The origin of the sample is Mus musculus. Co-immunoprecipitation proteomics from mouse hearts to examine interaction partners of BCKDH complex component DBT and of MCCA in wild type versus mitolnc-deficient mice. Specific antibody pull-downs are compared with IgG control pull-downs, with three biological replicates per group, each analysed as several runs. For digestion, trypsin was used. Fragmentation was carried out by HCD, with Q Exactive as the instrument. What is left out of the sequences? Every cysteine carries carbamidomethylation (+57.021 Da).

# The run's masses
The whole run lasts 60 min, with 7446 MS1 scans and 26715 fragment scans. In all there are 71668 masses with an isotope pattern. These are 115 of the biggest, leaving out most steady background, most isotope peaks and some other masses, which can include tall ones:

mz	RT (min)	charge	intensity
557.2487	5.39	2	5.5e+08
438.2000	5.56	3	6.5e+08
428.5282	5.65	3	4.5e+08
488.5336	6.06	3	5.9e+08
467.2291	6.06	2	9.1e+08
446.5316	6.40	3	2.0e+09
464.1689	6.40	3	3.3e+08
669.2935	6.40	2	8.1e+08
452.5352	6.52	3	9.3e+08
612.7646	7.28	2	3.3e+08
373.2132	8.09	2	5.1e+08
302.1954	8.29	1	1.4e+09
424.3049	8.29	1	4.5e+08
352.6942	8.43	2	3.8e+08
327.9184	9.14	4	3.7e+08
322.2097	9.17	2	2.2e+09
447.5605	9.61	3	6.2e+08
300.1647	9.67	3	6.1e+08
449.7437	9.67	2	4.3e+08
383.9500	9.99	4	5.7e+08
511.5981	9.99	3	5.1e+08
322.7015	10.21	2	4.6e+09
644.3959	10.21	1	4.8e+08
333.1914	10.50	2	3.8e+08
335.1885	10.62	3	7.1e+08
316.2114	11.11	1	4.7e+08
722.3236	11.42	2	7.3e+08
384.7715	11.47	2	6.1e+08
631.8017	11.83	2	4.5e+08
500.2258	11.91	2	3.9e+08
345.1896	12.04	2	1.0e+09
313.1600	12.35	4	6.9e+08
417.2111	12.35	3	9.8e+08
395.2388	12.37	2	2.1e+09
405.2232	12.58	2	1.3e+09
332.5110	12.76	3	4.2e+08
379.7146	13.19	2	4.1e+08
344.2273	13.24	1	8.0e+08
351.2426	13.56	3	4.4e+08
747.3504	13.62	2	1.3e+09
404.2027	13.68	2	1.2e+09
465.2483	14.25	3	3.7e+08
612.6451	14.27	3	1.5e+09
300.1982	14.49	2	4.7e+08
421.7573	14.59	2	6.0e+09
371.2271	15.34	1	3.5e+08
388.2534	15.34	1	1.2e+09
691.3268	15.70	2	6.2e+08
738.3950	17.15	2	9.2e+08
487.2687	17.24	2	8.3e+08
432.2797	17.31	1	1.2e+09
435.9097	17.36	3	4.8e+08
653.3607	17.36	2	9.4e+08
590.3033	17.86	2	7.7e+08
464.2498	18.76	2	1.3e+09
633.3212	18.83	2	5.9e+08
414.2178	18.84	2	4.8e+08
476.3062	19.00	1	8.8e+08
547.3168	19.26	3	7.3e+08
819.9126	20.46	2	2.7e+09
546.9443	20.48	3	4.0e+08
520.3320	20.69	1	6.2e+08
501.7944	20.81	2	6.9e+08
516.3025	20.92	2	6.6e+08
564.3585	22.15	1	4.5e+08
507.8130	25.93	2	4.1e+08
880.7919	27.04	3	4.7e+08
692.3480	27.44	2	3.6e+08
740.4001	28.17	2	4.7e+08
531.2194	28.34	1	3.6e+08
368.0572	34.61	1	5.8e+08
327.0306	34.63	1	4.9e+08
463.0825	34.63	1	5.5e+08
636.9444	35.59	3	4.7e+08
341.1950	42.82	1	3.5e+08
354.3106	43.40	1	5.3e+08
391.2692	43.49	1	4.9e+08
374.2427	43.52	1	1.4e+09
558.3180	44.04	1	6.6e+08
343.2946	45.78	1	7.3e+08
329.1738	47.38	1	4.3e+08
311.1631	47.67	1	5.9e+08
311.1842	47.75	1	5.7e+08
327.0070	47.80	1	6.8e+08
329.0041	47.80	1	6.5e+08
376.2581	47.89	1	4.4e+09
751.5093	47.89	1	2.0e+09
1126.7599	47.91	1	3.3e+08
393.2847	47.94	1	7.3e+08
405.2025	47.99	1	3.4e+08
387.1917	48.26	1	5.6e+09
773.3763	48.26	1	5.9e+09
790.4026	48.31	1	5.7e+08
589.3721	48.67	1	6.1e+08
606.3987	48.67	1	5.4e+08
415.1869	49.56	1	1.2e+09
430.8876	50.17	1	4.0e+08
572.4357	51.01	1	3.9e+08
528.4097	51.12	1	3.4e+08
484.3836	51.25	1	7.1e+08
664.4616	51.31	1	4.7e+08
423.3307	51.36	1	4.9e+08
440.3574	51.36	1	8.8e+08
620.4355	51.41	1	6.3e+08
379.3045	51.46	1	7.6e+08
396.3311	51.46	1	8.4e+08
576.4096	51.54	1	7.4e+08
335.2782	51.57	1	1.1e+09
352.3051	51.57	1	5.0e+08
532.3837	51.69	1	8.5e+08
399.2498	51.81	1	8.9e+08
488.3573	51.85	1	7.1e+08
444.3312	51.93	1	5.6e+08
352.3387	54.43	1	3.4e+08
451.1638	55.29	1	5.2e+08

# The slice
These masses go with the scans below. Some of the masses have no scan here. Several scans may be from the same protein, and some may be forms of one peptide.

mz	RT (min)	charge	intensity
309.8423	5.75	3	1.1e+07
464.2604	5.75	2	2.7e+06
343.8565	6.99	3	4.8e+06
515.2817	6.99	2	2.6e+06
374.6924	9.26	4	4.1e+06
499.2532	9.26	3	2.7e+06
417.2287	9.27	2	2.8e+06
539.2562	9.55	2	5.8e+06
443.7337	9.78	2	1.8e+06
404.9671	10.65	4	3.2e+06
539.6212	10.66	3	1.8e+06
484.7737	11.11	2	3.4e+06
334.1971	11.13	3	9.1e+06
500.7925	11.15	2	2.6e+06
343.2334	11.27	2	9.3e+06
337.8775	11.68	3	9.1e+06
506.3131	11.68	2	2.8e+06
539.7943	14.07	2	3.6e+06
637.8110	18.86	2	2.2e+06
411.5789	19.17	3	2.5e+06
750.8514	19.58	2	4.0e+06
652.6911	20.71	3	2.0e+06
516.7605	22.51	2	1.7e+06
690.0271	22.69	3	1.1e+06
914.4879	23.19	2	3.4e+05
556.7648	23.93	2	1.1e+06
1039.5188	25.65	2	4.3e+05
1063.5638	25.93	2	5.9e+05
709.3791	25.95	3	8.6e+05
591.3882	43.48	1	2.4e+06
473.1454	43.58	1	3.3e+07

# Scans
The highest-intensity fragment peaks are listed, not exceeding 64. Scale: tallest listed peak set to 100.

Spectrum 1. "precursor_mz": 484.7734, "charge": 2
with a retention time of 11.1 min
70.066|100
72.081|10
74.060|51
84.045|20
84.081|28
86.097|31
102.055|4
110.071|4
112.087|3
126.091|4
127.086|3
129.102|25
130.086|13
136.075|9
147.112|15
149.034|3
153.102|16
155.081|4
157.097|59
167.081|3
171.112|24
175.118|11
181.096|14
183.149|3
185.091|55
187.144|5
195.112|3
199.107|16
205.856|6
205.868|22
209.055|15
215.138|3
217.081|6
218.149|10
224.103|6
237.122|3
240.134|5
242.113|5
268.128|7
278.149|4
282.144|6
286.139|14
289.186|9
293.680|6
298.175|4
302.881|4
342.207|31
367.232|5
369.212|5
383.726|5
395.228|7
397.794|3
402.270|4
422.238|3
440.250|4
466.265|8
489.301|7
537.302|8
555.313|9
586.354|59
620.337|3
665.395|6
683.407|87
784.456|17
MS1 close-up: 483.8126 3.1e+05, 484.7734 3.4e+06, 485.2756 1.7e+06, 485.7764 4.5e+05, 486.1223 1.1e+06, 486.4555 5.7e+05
Shortlist:
* SPTPPSIAAK	0.99
Assigned peaks:
70.066	imm. P
683.407	y_7
586.354	y_6
157.097	a_2
185.091	b_2
74.060	imm. T
342.207	y_7^2
86.097	imm. L/I
84.081	imm. K-17
129.102	y_1-18
171.112	internal-PT-28
784.456	y_8
199.107	internal-PT
147.112	y_1
286.139	b_3
181.096	internal-PT-18
130.086	y_1-17
218.149	y_2
289.186	y_3
466.265	internal-PPSIA
537.302	internal-PPSIAA
268.128	b_3-18
395.228	internal-PPSI
489.301	y_5
293.680	y_6^2
665.395	y_7-18
282.144	internal-PPS
369.212	internal-PSIA
383.726	y_8-18^2
298.175	internal-PSI
440.250	internal-PSIAA
402.270	y_4
195.112	internal-PP
167.081	b_2-18

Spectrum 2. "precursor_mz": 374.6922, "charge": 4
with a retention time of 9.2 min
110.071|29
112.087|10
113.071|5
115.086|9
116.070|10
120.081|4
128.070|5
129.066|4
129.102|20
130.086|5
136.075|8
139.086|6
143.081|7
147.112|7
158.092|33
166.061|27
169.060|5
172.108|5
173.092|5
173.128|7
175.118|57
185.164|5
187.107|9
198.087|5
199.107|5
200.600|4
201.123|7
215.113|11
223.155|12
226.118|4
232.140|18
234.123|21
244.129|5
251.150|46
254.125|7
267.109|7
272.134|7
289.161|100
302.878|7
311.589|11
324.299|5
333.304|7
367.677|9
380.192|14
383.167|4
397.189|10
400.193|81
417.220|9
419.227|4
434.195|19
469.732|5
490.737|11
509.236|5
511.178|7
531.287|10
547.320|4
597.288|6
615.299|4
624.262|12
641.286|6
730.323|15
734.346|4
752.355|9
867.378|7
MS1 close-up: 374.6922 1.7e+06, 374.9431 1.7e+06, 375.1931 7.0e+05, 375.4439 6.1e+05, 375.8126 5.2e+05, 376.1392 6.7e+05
Shortlist:
* IHEEDKIDVQGGR	0.99
Assigned peaks:
289.161	y_3
400.193	y_4-17
175.118	y_1
251.150	b_2
158.092	y_1-17
110.071	imm. H
232.140	y_2
380.192	b_3
223.155	a_2
624.262	b_5
215.113	y_2-17
490.737	b_8^2
112.087	imm. R-17
752.355	b_6
417.220	y_4
367.677	b_6-18^2
511.178	internal-HEED
272.134	y_3-17
267.109	internal-HE
244.129	internal-DK
509.236	b_4
200.600	y_4-17^2
734.346	b_6-18

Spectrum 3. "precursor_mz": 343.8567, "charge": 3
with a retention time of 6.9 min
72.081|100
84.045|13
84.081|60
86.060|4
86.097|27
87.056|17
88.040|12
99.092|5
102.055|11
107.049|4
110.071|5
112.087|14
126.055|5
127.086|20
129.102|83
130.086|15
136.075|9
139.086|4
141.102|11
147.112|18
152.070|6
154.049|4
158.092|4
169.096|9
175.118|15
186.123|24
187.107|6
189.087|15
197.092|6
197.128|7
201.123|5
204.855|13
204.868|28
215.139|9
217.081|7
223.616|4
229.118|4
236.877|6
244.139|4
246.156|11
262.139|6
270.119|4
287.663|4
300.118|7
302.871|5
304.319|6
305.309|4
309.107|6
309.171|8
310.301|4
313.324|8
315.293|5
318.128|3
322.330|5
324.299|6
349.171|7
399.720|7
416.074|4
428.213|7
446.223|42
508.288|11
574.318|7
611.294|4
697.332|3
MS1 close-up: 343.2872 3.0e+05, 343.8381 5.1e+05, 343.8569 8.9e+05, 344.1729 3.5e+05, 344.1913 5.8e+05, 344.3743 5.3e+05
Shortlist:
* NVEIKPSDK	0.99
Assigned peaks:
72.081	imm. V
129.102	y_1-18
84.081	imm. K-17
446.223	y_4
86.097	imm. L/I
186.123	a_2
147.112	y_1
87.056	a_1
130.086	y_1-17
84.045	imm. E-18
88.040	imm. D
102.055	imm. E
399.720	y_7-18^2
574.318	y_5
428.213	y_4-18
300.118	internal-PSD
349.171	y_3
262.139	y_2
197.092	b_2-17
223.616	y_4^2
287.663	y_5^2

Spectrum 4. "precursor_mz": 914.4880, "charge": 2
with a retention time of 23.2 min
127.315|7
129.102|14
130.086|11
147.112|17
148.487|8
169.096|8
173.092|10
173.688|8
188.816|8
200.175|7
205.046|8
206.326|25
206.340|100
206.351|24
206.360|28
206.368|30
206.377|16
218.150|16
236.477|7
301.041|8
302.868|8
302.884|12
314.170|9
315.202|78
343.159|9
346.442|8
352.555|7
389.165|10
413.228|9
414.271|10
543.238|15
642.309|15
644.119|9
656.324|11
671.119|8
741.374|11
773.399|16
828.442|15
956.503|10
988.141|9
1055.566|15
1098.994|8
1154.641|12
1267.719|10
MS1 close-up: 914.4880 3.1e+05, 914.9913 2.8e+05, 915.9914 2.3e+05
Shortlist:
* ATSTAELVVQGEEVVPAK	0.99
Assigned peaks:
315.202	y_3
147.112	y_1
773.399	b_8
218.150	y_2
543.238	b_6-18
828.442	y_8
1055.566	y_10
129.102	y_1-18
1154.641	y_11
130.086	y_1-17
656.324	b_7-18
173.092	b_2
956.503	y_9
389.165	internal-STAE
1267.719	y_12
414.271	y_4
343.159	b_4-18
314.170	internal-AEL

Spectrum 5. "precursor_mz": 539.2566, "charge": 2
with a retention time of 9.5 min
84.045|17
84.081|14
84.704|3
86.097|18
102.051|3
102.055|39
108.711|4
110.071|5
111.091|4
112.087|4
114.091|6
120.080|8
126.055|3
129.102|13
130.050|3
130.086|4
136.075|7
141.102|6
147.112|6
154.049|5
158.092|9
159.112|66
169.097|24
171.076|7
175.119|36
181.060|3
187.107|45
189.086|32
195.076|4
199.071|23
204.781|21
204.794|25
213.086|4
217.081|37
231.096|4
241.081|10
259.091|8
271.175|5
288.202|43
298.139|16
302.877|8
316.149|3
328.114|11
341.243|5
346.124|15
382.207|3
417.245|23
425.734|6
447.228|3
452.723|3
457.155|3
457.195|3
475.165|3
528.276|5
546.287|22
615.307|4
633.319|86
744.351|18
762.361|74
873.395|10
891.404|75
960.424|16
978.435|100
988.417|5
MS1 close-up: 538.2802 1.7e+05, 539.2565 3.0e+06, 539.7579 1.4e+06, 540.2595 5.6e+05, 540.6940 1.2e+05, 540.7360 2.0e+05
Shortlist:
* VSEESEELR	0.99
Assigned peaks:
978.435	y_8
633.319	y_5
891.404	y_7
762.361	y_6
159.112	a_2
187.107	b_2
288.202	y_2
102.055	imm. E
217.081	internal-SE
175.119	y_1
189.086	internal-SE-28
169.097	b_2-18
417.245	y_3
199.071	internal-SE-18
546.287	y_4
86.097	imm. L/I
744.351	y_6-18
84.045	imm. E-18
298.139	b_3-18
960.424	y_8-18
346.124	internal-SEE
328.114	internal-SEE-18
241.081	internal-EE-18
873.395	y_7-18
158.092	y_1-17
259.091	internal-EE
271.175	y_2-17
528.276	y_4-18
112.087	imm. R-17
231.096	internal-EE-28
615.307	y_5-18
316.149	b_3
475.165	internal-EESE

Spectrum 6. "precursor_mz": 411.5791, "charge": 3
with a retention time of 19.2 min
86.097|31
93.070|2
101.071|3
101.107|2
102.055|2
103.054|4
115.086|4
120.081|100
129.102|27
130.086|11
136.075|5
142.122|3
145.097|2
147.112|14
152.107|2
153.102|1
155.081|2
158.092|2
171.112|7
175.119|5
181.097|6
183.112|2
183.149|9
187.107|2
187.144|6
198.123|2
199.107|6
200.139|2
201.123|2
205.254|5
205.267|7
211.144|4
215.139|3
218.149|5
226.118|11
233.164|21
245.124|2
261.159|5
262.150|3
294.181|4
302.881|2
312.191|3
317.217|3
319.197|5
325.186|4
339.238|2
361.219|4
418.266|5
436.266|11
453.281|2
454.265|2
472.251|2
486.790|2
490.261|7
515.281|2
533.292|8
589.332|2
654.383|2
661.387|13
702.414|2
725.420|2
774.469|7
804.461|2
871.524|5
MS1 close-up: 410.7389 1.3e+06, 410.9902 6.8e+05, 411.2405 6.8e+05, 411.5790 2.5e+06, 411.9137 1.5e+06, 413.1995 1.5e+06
Shortlist:
* FLTPLKDVTAK	0.99
Assigned peaks:
120.081	imm. F
86.097	imm. L/I
129.102	y_1-18
233.164	a_2
147.112	y_1
661.387	y_6
130.086	y_1-17
436.266	y_8^2
183.149	internal-PL-28
533.292	y_5
774.469	y_7
171.112	internal-TP-28
181.097	internal-TP-18
187.144	internal-LT-28
199.107	internal-TP
261.159	b_2
319.197	y_3
218.149	y_2
418.266	y_4
871.524	y_8
211.144	internal-PL
294.181	internal-LTP-18
215.139	internal-LT
312.191	internal-LTP
515.281	y_5-18
486.790	y_9^2
339.238	internal-PLK
454.265	internal-PLKD
201.123	y_2-17
101.107	imm. K
200.139	y_2-18
654.383	internal-PLKDVT
Probable co-eluting peptide: KVPQVSTPTLVEVSR (4+, m/z 410.74): y_1 175.119, y_2 262.150, y_3 361.219, b_4 453.281, y_4 490.261, y_5 589.332, y_6 702.414

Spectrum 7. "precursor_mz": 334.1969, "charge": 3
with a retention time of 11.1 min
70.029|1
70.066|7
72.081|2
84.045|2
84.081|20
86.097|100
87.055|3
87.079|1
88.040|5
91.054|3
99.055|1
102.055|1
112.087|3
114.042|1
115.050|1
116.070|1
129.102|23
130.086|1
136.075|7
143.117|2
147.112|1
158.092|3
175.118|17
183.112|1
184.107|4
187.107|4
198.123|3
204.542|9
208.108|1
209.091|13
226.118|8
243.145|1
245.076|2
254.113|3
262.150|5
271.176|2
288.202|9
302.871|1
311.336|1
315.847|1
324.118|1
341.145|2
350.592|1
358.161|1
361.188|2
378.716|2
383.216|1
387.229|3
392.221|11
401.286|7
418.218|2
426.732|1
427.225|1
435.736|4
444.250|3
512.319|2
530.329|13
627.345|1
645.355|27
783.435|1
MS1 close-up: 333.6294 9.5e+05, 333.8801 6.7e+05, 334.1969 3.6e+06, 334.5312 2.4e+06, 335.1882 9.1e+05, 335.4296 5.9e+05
Shortlist:
* INKDELIR	0.99
Assigned peaks:
86.097	imm. L/I
645.355	y_5
84.081	imm. K-17
175.118	y_1
530.329	y_4
288.202	y_2
401.286	y_3
88.040	imm. D
435.736	y_7-17^2
87.055	imm. N
158.092	y_1-17
387.229	y_6^2
112.087	imm. R-17
444.250	y_7^2
271.176	y_2-17
84.045	imm. E-18
512.319	y_4-18
378.716	y_6-17^2
245.076	internal-DE
243.145	internal-NK
102.055	imm. E
358.161	internal-DEL
627.345	y_5-18

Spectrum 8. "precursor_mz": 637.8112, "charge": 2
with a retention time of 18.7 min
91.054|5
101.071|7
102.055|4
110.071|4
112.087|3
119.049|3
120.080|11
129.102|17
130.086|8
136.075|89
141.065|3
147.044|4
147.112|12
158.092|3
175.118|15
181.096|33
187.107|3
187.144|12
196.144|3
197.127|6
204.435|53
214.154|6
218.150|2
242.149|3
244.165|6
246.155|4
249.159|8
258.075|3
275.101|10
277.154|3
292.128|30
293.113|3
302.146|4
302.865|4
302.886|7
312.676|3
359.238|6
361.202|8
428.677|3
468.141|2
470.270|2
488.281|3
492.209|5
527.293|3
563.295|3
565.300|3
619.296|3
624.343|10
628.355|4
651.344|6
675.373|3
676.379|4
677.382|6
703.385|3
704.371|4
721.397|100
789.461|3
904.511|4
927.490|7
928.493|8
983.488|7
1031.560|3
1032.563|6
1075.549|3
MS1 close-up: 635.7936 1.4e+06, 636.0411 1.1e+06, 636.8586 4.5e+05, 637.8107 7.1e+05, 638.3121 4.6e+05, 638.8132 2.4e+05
Shortlist:
* YQFDPPGPPTR	0.99
Assigned peaks:
721.397	y_7
136.075	imm. Y
292.128	b_2
175.118	y_1
120.080	imm. F
624.343	y_6
275.101	b_2-17
361.202	y_7^2
983.488	y_9
101.071	imm. Q
704.371	y_7-17
703.385	y_7-18
112.087	imm. R-17
312.676	y_6^2
527.293	y_5
158.092	y_1-17
470.270	y_4

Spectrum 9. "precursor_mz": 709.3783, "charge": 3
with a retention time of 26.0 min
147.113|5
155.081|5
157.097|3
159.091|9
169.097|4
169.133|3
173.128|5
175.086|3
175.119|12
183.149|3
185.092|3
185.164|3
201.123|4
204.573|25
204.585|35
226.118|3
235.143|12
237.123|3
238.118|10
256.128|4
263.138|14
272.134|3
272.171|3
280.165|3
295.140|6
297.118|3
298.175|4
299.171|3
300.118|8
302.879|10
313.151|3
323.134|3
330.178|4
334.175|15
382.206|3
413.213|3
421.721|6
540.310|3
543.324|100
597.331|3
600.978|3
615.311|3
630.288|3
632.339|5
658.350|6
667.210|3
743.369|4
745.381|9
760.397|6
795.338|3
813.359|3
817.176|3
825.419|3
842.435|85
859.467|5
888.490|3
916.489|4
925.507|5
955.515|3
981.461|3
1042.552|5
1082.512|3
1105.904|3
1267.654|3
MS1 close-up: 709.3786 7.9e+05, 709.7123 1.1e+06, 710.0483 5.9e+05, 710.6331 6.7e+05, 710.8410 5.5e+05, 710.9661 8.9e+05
Shortlist:
* VYAINAAGVGPASLPSDPVTAR	0.99
Assigned peaks:
543.324	y_5
842.435	y_8
334.175	b_3
263.138	b_2
235.143	a_2
175.119	y_1
238.118	internal-PAS-18
745.381	y_7
300.118	internal-PSD
658.350	y_6
760.397	b_8
421.721	y_8^2
155.081	internal-GP
632.339	b_6
1042.552	y_10
173.128	internal-SL-28
859.467	b_9
256.128	internal-PAS
916.489	b_10
201.123	internal-SL
743.369	b_8-17
169.097	internal-PA
298.175	internal-SLP
330.178	y_3-17
280.165	internal-SLP-18
888.490	a_10
157.097	internal-GV
185.092	internal-PS
1267.654	y_13
615.311	b_6-17
226.118	internal-GPA
955.515	y_9
299.171	internal-AIN
313.151	internal-GPAS

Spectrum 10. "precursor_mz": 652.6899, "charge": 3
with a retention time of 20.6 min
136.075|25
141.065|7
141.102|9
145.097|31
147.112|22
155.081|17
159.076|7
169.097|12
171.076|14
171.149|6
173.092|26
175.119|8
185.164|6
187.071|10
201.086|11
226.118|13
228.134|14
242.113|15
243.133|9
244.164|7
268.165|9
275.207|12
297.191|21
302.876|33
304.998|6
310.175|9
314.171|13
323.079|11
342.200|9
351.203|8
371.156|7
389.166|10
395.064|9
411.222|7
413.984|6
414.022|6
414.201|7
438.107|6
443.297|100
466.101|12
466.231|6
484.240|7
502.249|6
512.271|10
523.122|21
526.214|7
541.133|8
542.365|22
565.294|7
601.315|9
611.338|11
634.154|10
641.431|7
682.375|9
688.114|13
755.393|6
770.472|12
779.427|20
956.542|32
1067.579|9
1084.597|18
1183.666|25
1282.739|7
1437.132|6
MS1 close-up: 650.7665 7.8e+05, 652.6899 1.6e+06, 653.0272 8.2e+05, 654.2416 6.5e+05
Relative to scan 4, the neutral mass is about 128.09 Da heavier. Shared peaks include scan 4's b_2 and y_1. Shifted by that mass: that scan's y_3 to 443.297 (y_4 here), y_4 to 542.365 (y_5 here), y_8 to 956.542 (y_9 here), y_9 to 1084.597 (y_10 here), y_10 to 1183.666 (y_11 here).
Shortlist:
* ATSTAELVVQGEEVVPAKK	0.99
Assigned peaks:
443.297	y_4
956.542	y_9
145.097	a_2
173.092	b_2
1183.666	y_11
147.112	y_1
542.365	y_5
297.191	internal-PAK
1084.597	y_10
155.081	b_2-18
242.113	b_3-18
228.134	internal-VQ
314.171	internal-AEL
275.207	y_2
169.097	internal-PA
770.472	y_7
201.086	internal-AE
187.071	internal-GE
389.166	internal-STAE
243.133	internal-EL
268.165	internal-VPA
141.102	internal-PA-28
1067.579	y_10-17
342.200	internal-ELV
159.076	internal-GE-28
414.201	b_5-18
1282.739	y_12
641.431	y_6
755.393	b_8-18

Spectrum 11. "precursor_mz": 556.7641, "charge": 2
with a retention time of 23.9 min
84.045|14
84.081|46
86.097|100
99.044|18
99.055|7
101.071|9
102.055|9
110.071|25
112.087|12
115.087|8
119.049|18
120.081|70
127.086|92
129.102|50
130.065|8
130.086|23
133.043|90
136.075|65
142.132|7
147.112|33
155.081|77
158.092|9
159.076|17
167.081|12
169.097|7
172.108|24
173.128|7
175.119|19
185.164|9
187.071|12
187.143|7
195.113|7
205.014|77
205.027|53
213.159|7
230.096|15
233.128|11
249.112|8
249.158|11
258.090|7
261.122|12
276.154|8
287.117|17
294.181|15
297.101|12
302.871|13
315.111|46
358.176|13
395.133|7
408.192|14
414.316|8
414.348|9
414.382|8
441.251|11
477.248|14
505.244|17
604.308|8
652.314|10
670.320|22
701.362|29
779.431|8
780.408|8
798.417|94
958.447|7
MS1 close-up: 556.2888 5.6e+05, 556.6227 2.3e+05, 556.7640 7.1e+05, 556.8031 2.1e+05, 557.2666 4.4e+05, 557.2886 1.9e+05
Shortlist:
* GPCPPYFFK	0.99
Assigned peaks:
798.417	y_6
127.086	a_2
133.043	imm. C(cam)
155.081	b_2
120.081	imm. F
136.075	imm. Y
129.102	y_1-18
84.081	imm. K-17
315.111	b_3
147.112	y_1
701.362	y_5
130.086	y_1-17
287.117	a_3
505.244	internal-PPYF
294.181	y_2
408.192	internal-PYF
358.176	internal-PPY
297.101	b_3-18
441.251	y_3
652.314	internal-PPYFF
604.308	y_4
958.447	y_7

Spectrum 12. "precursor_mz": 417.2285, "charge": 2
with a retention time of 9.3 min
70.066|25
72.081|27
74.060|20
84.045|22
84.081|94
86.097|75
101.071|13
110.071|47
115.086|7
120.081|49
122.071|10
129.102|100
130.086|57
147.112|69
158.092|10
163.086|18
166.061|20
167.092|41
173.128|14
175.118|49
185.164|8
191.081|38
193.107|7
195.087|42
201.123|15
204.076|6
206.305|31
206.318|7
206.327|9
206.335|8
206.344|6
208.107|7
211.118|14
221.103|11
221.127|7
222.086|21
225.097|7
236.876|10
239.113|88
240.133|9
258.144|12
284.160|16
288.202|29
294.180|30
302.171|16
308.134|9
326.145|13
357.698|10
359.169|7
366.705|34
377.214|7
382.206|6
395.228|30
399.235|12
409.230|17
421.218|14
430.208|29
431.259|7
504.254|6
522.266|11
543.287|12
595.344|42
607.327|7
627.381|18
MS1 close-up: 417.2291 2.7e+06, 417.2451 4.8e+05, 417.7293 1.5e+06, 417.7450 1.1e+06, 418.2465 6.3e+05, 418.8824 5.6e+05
Shortlist:
* THSITFK	0.99
Assigned peaks:
129.102	y_1-18
84.081	imm. K-17
239.113	b_2
86.097	imm. L/I
147.112	y_1
130.086	y_1-17
120.081	imm. F
110.071	imm. H
595.344	y_5
366.705	y_6^2
294.180	y_2
395.228	y_3
74.060	a_1
302.171	internal-SIT
284.160	internal-SIT-18
201.123	internal-SI
421.218	b_4-18
211.118	a_2
173.128	internal-SI-28
326.145	b_3
221.103	b_2-18
522.266	b_5-18
357.698	y_6-18^2
308.134	b_3-18
225.097	internal-HS
377.214	y_3-18

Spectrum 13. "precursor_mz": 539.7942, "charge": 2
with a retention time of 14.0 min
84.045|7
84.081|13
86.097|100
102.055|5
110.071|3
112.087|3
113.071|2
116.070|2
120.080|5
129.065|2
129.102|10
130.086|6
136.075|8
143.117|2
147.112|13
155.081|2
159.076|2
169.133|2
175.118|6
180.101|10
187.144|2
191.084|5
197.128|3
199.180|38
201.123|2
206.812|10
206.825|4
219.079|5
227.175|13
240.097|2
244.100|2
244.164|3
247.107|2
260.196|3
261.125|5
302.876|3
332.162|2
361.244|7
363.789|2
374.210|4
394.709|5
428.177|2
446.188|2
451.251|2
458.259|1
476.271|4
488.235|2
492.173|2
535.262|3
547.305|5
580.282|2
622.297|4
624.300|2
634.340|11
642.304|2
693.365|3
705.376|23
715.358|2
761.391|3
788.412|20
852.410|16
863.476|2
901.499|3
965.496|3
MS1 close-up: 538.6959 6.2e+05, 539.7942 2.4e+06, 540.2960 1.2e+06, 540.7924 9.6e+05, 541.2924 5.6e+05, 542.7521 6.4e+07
Shortlist:
* ILM(ox)ASADTLK	0.99
Assigned peaks:
86.097	imm. L/I
199.180	a_2
705.376	y_7
788.412	y_8-64
852.410	y_8
84.081	imm. K-17
147.112	y_1
227.175	b_2
634.340	y_6
129.102	y_1-18
361.244	y_3
130.086	y_1-17
191.084	internal-M(ox)A-28
547.305	y_5
219.079	internal-M(ox)A
261.125	internal-LM(ox)
476.271	y_4
374.210	b_3
260.196	y_2
901.499	y_9-64
965.496	y_9
159.076	internal-AS
332.162	internal-LM(ox)A
458.259	y_4-18

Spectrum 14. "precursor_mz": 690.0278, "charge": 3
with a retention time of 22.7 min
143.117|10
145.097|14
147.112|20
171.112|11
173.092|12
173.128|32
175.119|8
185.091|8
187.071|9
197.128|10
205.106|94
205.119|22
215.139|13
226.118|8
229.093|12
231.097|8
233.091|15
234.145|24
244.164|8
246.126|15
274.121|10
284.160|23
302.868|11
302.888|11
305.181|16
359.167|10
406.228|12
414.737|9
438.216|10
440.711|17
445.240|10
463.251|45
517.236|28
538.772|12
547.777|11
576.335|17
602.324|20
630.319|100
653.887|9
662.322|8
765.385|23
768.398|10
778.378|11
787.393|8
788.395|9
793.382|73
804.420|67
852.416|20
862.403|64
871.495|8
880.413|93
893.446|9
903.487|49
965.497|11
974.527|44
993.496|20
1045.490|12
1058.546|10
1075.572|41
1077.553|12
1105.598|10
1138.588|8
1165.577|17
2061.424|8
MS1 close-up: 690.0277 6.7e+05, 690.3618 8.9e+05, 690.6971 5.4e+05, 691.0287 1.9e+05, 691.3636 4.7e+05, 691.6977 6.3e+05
Shortlist:
* RSDTGLYSITAVNNLGTASK	0.99
Assigned peaks:
630.319	b_6
880.413	b_8
793.382	b_7
804.420	y_8
862.403	b_8-18
903.487	y_9
463.251	y_5
974.527	y_10
1075.572	y_11
517.236	b_5
234.145	y_2
765.385	a_7
993.496	b_9
147.112	y_1
852.416	a_8
602.324	a_6
440.711	b_8^2
1165.577	b_11
576.335	y_6
305.181	y_3
145.097	internal-TA-28
215.139	internal-IT
173.092	internal-TA
538.772	b_10-18^2
406.228	y_4
229.093	internal-NN
965.497	a_9
547.777	b_10^2
171.112	internal-GL
197.128	internal-IT-18
359.167	b_3
445.240	y_5-18
143.117	internal-GL-28
1058.546	y_11-17
787.393	y_8-17

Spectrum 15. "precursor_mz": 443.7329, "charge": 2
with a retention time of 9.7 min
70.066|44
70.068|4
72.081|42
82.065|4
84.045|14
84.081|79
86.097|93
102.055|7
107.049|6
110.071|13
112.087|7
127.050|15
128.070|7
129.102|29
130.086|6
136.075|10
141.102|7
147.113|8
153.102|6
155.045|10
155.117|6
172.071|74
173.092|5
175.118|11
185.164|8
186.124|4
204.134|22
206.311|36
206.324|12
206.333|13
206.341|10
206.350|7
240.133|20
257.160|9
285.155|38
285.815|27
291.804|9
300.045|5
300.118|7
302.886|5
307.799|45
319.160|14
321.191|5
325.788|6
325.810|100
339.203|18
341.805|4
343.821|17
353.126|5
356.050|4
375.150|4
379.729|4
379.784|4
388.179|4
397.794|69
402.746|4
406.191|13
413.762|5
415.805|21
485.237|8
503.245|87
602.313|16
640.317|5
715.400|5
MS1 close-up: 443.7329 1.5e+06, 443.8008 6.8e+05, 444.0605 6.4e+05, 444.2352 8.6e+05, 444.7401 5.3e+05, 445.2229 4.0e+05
Shortlist:
* GNLVPSDGK	0.99
Assigned peaks:
86.097	imm. L/I
503.245	y_5
84.081	imm. K-17
172.071	b_2
70.066	imm. P
72.081	imm. V
285.155	b_3
129.102	y_1-18
204.134	y_2
602.313	y_6
319.160	y_3
406.191	y_4
155.045	b_2-17
257.160	a_3
485.237	y_5-18
147.113	y_1
300.118	internal-PSD
130.086	y_1-17
715.400	y_7
186.124	y_2-18
388.179	y_4-18

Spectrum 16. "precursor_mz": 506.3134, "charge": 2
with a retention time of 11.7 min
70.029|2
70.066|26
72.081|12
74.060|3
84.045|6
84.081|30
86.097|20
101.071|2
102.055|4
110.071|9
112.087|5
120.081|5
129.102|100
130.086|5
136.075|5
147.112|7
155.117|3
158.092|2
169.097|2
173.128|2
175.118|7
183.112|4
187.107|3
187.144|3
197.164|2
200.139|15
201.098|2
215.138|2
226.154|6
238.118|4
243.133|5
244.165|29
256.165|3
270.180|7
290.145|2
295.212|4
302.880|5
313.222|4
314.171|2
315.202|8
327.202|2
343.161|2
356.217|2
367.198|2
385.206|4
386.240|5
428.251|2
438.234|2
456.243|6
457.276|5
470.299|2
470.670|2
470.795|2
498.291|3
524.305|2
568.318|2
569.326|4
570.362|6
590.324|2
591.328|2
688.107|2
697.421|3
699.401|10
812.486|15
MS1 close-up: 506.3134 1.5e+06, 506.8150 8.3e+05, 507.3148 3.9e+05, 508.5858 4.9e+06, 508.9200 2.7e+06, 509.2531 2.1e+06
Shortlist:
* AKLELAAAPK	0.99
Assigned peaks:
129.102	y_1-18
84.081	imm. K-17
244.165	y_2
70.066	imm. P
86.097	imm. L/I
200.139	b_2
812.486	y_8
699.401	y_7
315.202	y_3
147.112	y_1
84.045	imm. E-18
570.362	y_6
226.154	y_2-18
130.086	y_1-17
386.240	y_4
457.276	y_5
385.206	internal-ELAA
102.055	imm. E
295.212	b_3-18
313.222	b_3
183.112	b_2-17
697.421	b_7
256.165	internal-LAA
356.217	internal-LEL
314.171	internal-ELA
327.202	internal-LAAA
470.795	y_9^2

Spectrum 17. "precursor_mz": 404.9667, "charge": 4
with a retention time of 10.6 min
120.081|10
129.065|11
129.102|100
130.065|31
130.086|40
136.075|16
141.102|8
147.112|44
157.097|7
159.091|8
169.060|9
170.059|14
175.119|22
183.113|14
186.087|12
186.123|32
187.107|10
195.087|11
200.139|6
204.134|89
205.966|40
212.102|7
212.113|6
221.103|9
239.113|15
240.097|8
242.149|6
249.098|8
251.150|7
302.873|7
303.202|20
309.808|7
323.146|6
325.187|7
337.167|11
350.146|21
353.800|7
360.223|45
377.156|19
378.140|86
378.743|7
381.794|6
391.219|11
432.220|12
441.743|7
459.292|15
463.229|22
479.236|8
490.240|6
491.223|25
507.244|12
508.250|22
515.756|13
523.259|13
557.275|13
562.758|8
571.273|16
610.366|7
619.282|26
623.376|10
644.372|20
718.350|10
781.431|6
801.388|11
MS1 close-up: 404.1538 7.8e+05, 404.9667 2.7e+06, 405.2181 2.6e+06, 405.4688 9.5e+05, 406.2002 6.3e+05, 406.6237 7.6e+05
Shortlist:
* QEHIQVTHGQVGVGK	0.99
Assigned peaks:
129.102	y_1-18
204.134	y_2
378.140	b_3-17
360.223	y_4
147.112	y_1
130.086	y_1-17
186.123	y_2-18
619.282	b_5-17
491.223	b_4-17
508.250	b_4
644.372	y_7
303.202	y_3
377.156	b_3-18
571.273	b_10-17^2
239.113	internal-TH
459.292	y_5
515.756	b_9^2
507.244	b_9-17^2
186.087	internal-GQ
391.219	y_8^2
195.087	internal-HG
187.107	y_2-17
718.350	b_6-17
221.103	internal-TH-18
240.097	b_2-18
441.743	y_9^2
157.097	internal-VG
251.150	internal-HI
242.149	internal-IQ
490.240	b_4-18
323.146	internal-HGQ
781.431	y_8

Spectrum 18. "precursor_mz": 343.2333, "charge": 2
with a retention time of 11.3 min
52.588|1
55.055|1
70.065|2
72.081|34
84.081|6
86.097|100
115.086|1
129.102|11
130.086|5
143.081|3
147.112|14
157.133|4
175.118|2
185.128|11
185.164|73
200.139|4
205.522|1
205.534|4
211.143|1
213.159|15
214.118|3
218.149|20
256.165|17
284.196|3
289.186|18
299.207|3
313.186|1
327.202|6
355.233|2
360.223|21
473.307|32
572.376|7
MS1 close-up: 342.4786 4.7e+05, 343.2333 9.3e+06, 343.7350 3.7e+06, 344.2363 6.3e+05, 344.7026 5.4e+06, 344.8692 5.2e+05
Shortlist:
* LVIAAAK	0.95
Assigned peaks:
86.097	imm. L/I
185.164	a_2
72.081	imm. V
473.307	y_5
360.223	y_4
218.149	y_2
289.186	y_3
256.165	internal-IAA
213.159	b_2
147.112	y_1
129.102	y_1-18
185.128	internal-IA
572.376	y_6
84.081	imm. K-17
327.202	internal-IAAA
130.086	y_1-17
157.133	internal-IA-28
200.139	y_2-18
284.196	internal-VIA
143.081	internal-AA
214.118	internal-AAA
355.233	internal-VIAA
115.086	internal-AA-28

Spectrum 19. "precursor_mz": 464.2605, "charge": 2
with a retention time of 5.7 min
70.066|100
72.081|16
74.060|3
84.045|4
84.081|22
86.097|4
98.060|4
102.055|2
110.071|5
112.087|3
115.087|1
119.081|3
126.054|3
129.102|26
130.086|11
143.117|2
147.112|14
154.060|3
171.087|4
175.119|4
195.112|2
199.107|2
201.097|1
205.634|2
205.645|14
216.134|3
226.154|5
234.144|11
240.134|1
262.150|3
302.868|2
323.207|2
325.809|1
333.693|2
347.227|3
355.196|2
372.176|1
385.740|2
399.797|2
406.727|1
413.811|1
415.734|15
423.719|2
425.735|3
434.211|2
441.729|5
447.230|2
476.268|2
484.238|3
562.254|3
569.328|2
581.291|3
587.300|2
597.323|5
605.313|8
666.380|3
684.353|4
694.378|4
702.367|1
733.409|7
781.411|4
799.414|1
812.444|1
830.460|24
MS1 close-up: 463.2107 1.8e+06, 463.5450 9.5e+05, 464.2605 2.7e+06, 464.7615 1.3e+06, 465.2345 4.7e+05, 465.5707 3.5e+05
Shortlist:
* KSLEEPPK	0.90
Assigned peaks:
70.066	imm. P
129.102	y_1-18
84.081	imm. K-17
147.112	y_1
130.086	y_1-17
226.154	y_2-18
684.353	b_6
694.378	y_6-18
84.045	imm. E-18
781.411	b_7
86.097	imm. L/I
216.134	b_2
581.291	y_5-18
587.300	b_5
323.207	y_3-18
102.055	imm. E
199.107	b_2-17
799.414	y_7
372.176	internal-LEE

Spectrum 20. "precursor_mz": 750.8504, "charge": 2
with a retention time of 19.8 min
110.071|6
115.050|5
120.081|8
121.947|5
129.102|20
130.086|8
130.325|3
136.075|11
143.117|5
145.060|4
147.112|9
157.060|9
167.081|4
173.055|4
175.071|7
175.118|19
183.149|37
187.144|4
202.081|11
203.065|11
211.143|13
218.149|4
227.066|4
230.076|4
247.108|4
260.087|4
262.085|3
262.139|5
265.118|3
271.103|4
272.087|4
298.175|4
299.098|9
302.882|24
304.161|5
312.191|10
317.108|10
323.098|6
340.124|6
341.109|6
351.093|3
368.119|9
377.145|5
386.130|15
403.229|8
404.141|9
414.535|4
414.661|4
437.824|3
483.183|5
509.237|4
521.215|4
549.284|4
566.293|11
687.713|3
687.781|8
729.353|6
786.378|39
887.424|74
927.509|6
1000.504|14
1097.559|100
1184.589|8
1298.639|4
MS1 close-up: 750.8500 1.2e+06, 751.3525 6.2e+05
Shortlist:
* SDGGSPITGYYVER	0.99
Assigned peaks:
1097.559	y_9
887.424	y_7
786.378	y_6
183.149	internal-PI-28
175.118	y_1
386.130	b_5-18
1000.504	y_8
211.143	internal-PI
566.293	y_4
136.075	imm. Y
202.081	internal-GGS
203.065	b_2
317.108	b_4
312.191	internal-PIT
404.141	b_5
299.098	b_4-18
1184.589	y_10
403.229	y_3
175.071	a_2
729.353	y_5
304.161	y_2
115.050	internal-GG
483.183	b_6-18
1298.639	y_12
549.284	y_9^2
145.060	internal-GS
260.087	b_3
230.076	internal-DGG
298.175	internal-SPI
173.055	internal-DG

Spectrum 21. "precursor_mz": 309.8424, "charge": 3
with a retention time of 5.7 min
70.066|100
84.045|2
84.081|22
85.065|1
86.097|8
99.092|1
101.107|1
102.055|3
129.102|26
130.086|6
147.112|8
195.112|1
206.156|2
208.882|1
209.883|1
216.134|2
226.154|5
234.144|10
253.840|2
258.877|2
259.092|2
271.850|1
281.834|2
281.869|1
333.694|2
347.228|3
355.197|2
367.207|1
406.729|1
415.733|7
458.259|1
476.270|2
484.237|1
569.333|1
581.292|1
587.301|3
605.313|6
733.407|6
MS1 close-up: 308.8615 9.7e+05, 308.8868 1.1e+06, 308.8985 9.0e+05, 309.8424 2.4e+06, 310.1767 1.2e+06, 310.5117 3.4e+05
The same neutral mass as scan 19, at another charge and at about the same time. Shared peaks include scan 19's b_2, b_5 and y_1.
Shortlist:
* KSLEEPPK	0.98
Assigned peaks:
70.066	imm. P
129.102	y_1-18
84.081	imm. K-17
86.097	imm. L/I
147.112	y_1
130.086	y_1-17
226.154	y_2-18
102.055	imm. E
587.301	b_5
216.134	b_2
84.045	imm. E-18
259.092	internal-EE
458.259	b_4
195.112	internal-PP
101.107	a_1
581.292	y_5-18

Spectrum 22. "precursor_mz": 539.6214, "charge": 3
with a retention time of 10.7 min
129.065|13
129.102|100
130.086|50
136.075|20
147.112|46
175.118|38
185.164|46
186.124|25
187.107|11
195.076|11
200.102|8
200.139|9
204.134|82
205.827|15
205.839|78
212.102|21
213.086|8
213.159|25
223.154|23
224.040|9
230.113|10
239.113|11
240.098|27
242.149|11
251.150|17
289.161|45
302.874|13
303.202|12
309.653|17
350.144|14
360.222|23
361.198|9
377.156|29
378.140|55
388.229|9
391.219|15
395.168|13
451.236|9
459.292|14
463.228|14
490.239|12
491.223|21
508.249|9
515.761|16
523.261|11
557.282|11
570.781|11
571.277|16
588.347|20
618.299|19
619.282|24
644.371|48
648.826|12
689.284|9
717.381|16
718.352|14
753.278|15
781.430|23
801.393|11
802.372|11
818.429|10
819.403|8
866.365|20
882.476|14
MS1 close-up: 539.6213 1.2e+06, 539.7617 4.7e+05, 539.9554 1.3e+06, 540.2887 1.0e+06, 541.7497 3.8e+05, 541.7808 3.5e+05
The same neutral mass as scan 17, at another charge and at about the same time. Recurring here: scan 17's y_1, y_2, y_3, y_4, y_5, y_7, y_8 and y_8^2.
Shortlist:
* QEHIQVTHGQVGVGK	0.99
Assigned peaks:
129.102	y_1-18
204.134	y_2
378.140	b_3-17
130.086	y_1-17
644.371	y_7
147.112	y_1
377.156	b_3-18
240.098	b_2-18
186.124	y_2-18
619.282	b_5-17
360.222	y_4
781.430	y_8
223.154	internal-HI-28
491.223	b_4-17
618.299	b_5-18
251.150	internal-HI
309.653	b_5-18^2
571.277	b_10-17^2
515.761	b_9^2
391.219	y_8^2
459.292	y_5
882.476	y_9
718.352	b_6-17
395.168	b_3
490.239	b_4-18
303.202	y_3
648.826	b_12-18^2
187.107	y_2-17
239.113	internal-TH
242.149	internal-IQ
570.781	b_10-18^2
230.113	a_2
508.249	b_4
819.403	b_7-17

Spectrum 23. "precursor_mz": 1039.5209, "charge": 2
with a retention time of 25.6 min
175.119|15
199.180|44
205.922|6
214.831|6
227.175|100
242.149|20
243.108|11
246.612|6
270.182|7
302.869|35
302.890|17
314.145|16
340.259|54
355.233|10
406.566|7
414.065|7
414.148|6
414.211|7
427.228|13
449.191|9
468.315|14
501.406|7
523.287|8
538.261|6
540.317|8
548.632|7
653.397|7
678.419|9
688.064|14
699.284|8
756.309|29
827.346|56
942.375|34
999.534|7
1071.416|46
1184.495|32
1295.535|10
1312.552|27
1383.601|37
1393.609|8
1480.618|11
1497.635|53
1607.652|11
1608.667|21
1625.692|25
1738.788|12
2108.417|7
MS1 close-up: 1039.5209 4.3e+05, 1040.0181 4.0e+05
Shortlist:
* ILIIQNAQLEDAGSYNCR	0.99
Assigned peaks:
227.175	b_2
827.346	y_7
340.259	b_3
1497.635	y_13
1071.416	y_9
199.180	a_2
1383.601	y_12
942.375	y_8
1184.495	y_10
756.309	y_6
1312.552	y_11
1625.692	y_14
1608.667	y_14-17
242.149	internal-IQ
314.145	internal-QNA
175.119	y_1
468.315	internal-LIIQ
427.228	internal-IQNA
1738.788	y_15
243.108	internal-QN
1480.618	y_13-17
355.233	internal-IIQ
1295.535	y_11-17
449.191	y_3
678.419	b_6-17
699.284	y_5

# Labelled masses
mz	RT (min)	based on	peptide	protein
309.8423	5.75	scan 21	KSLEEPPK	Ttn
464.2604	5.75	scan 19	KSLEEPPK	Ttn
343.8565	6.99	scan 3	NVEIKPSDK	Ttn
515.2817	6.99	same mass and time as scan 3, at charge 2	NVEIKPSDK	Ttn
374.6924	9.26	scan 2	IHEEDKIDVQGGR	Ttn
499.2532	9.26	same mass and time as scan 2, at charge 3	IHEEDKIDVQGGR	Ttn
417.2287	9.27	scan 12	THSITFK	Ttn
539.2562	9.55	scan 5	VSEESEELR	Ttn
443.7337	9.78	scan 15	GNLVPSDGK	Ttn
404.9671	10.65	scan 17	QEHIQVTHGQVGVGK	Ttn
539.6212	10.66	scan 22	QEHIQVTHGQVGVGK	Ttn
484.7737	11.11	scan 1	SPTPPSIAAK	Ttn
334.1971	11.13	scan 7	INKDELIR	Ttn
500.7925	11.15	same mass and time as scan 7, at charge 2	INKDELIR	Ttn
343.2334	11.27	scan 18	LVIAAAK	Ttn (or a close relative)
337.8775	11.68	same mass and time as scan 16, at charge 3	AKLELAAAPK	Ttn
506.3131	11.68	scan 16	AKLELAAAPK	Ttn
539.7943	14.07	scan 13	ILM(ox)ASADTLK	Ttn
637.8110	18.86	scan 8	YQFDPPGPPTR	Ttn
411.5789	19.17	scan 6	FLTPLKDVTAK	Ttn
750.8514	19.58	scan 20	SDGGSPITGYYVER	Ttn
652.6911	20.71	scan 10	ATSTAELVVQGEEVVPAKK	Ttn
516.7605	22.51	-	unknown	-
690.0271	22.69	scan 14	RSDTGLYSITAVNNLGTASK	Ttn
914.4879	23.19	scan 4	ATSTAELVVQGEEVVPAK	Ttn
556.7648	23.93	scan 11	GPCPPYFFK	Ttn
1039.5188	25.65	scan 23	ILIIQNAQLEDAGSYNCR	Ttn
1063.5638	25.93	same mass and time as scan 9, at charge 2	VYAINAAGVGPASLPSDPVTAR	Ttn
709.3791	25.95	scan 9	VYAINAAGVGPASLPSDPVTAR	Ttn
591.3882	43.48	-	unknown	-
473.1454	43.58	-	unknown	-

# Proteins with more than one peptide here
- Scans 1, 2, 3, 4, 5, 6, 7, 8, 9, 10, 11, 12, 13, 14, 15, 16, 17, 18, 19, 20, 21, 22 and 23: 21 peptides of Titin (Ttn, A2ASS6). These scans cover residues 185-203, 264-273, 684-698, 1996-2004, 2682-2688, 2837-2845, 3621-3629, 3967-3976, 4159-4171, 4286-4294, 11687-11694, 13720-13730, 13771-13777, 14307-14324, 14781-14790, 15667-15677, 17977-17996, 18184-18205, 19518-19531 and 19642-19649 of its 35213 residues. 1 of the peptides could also come from a close relative.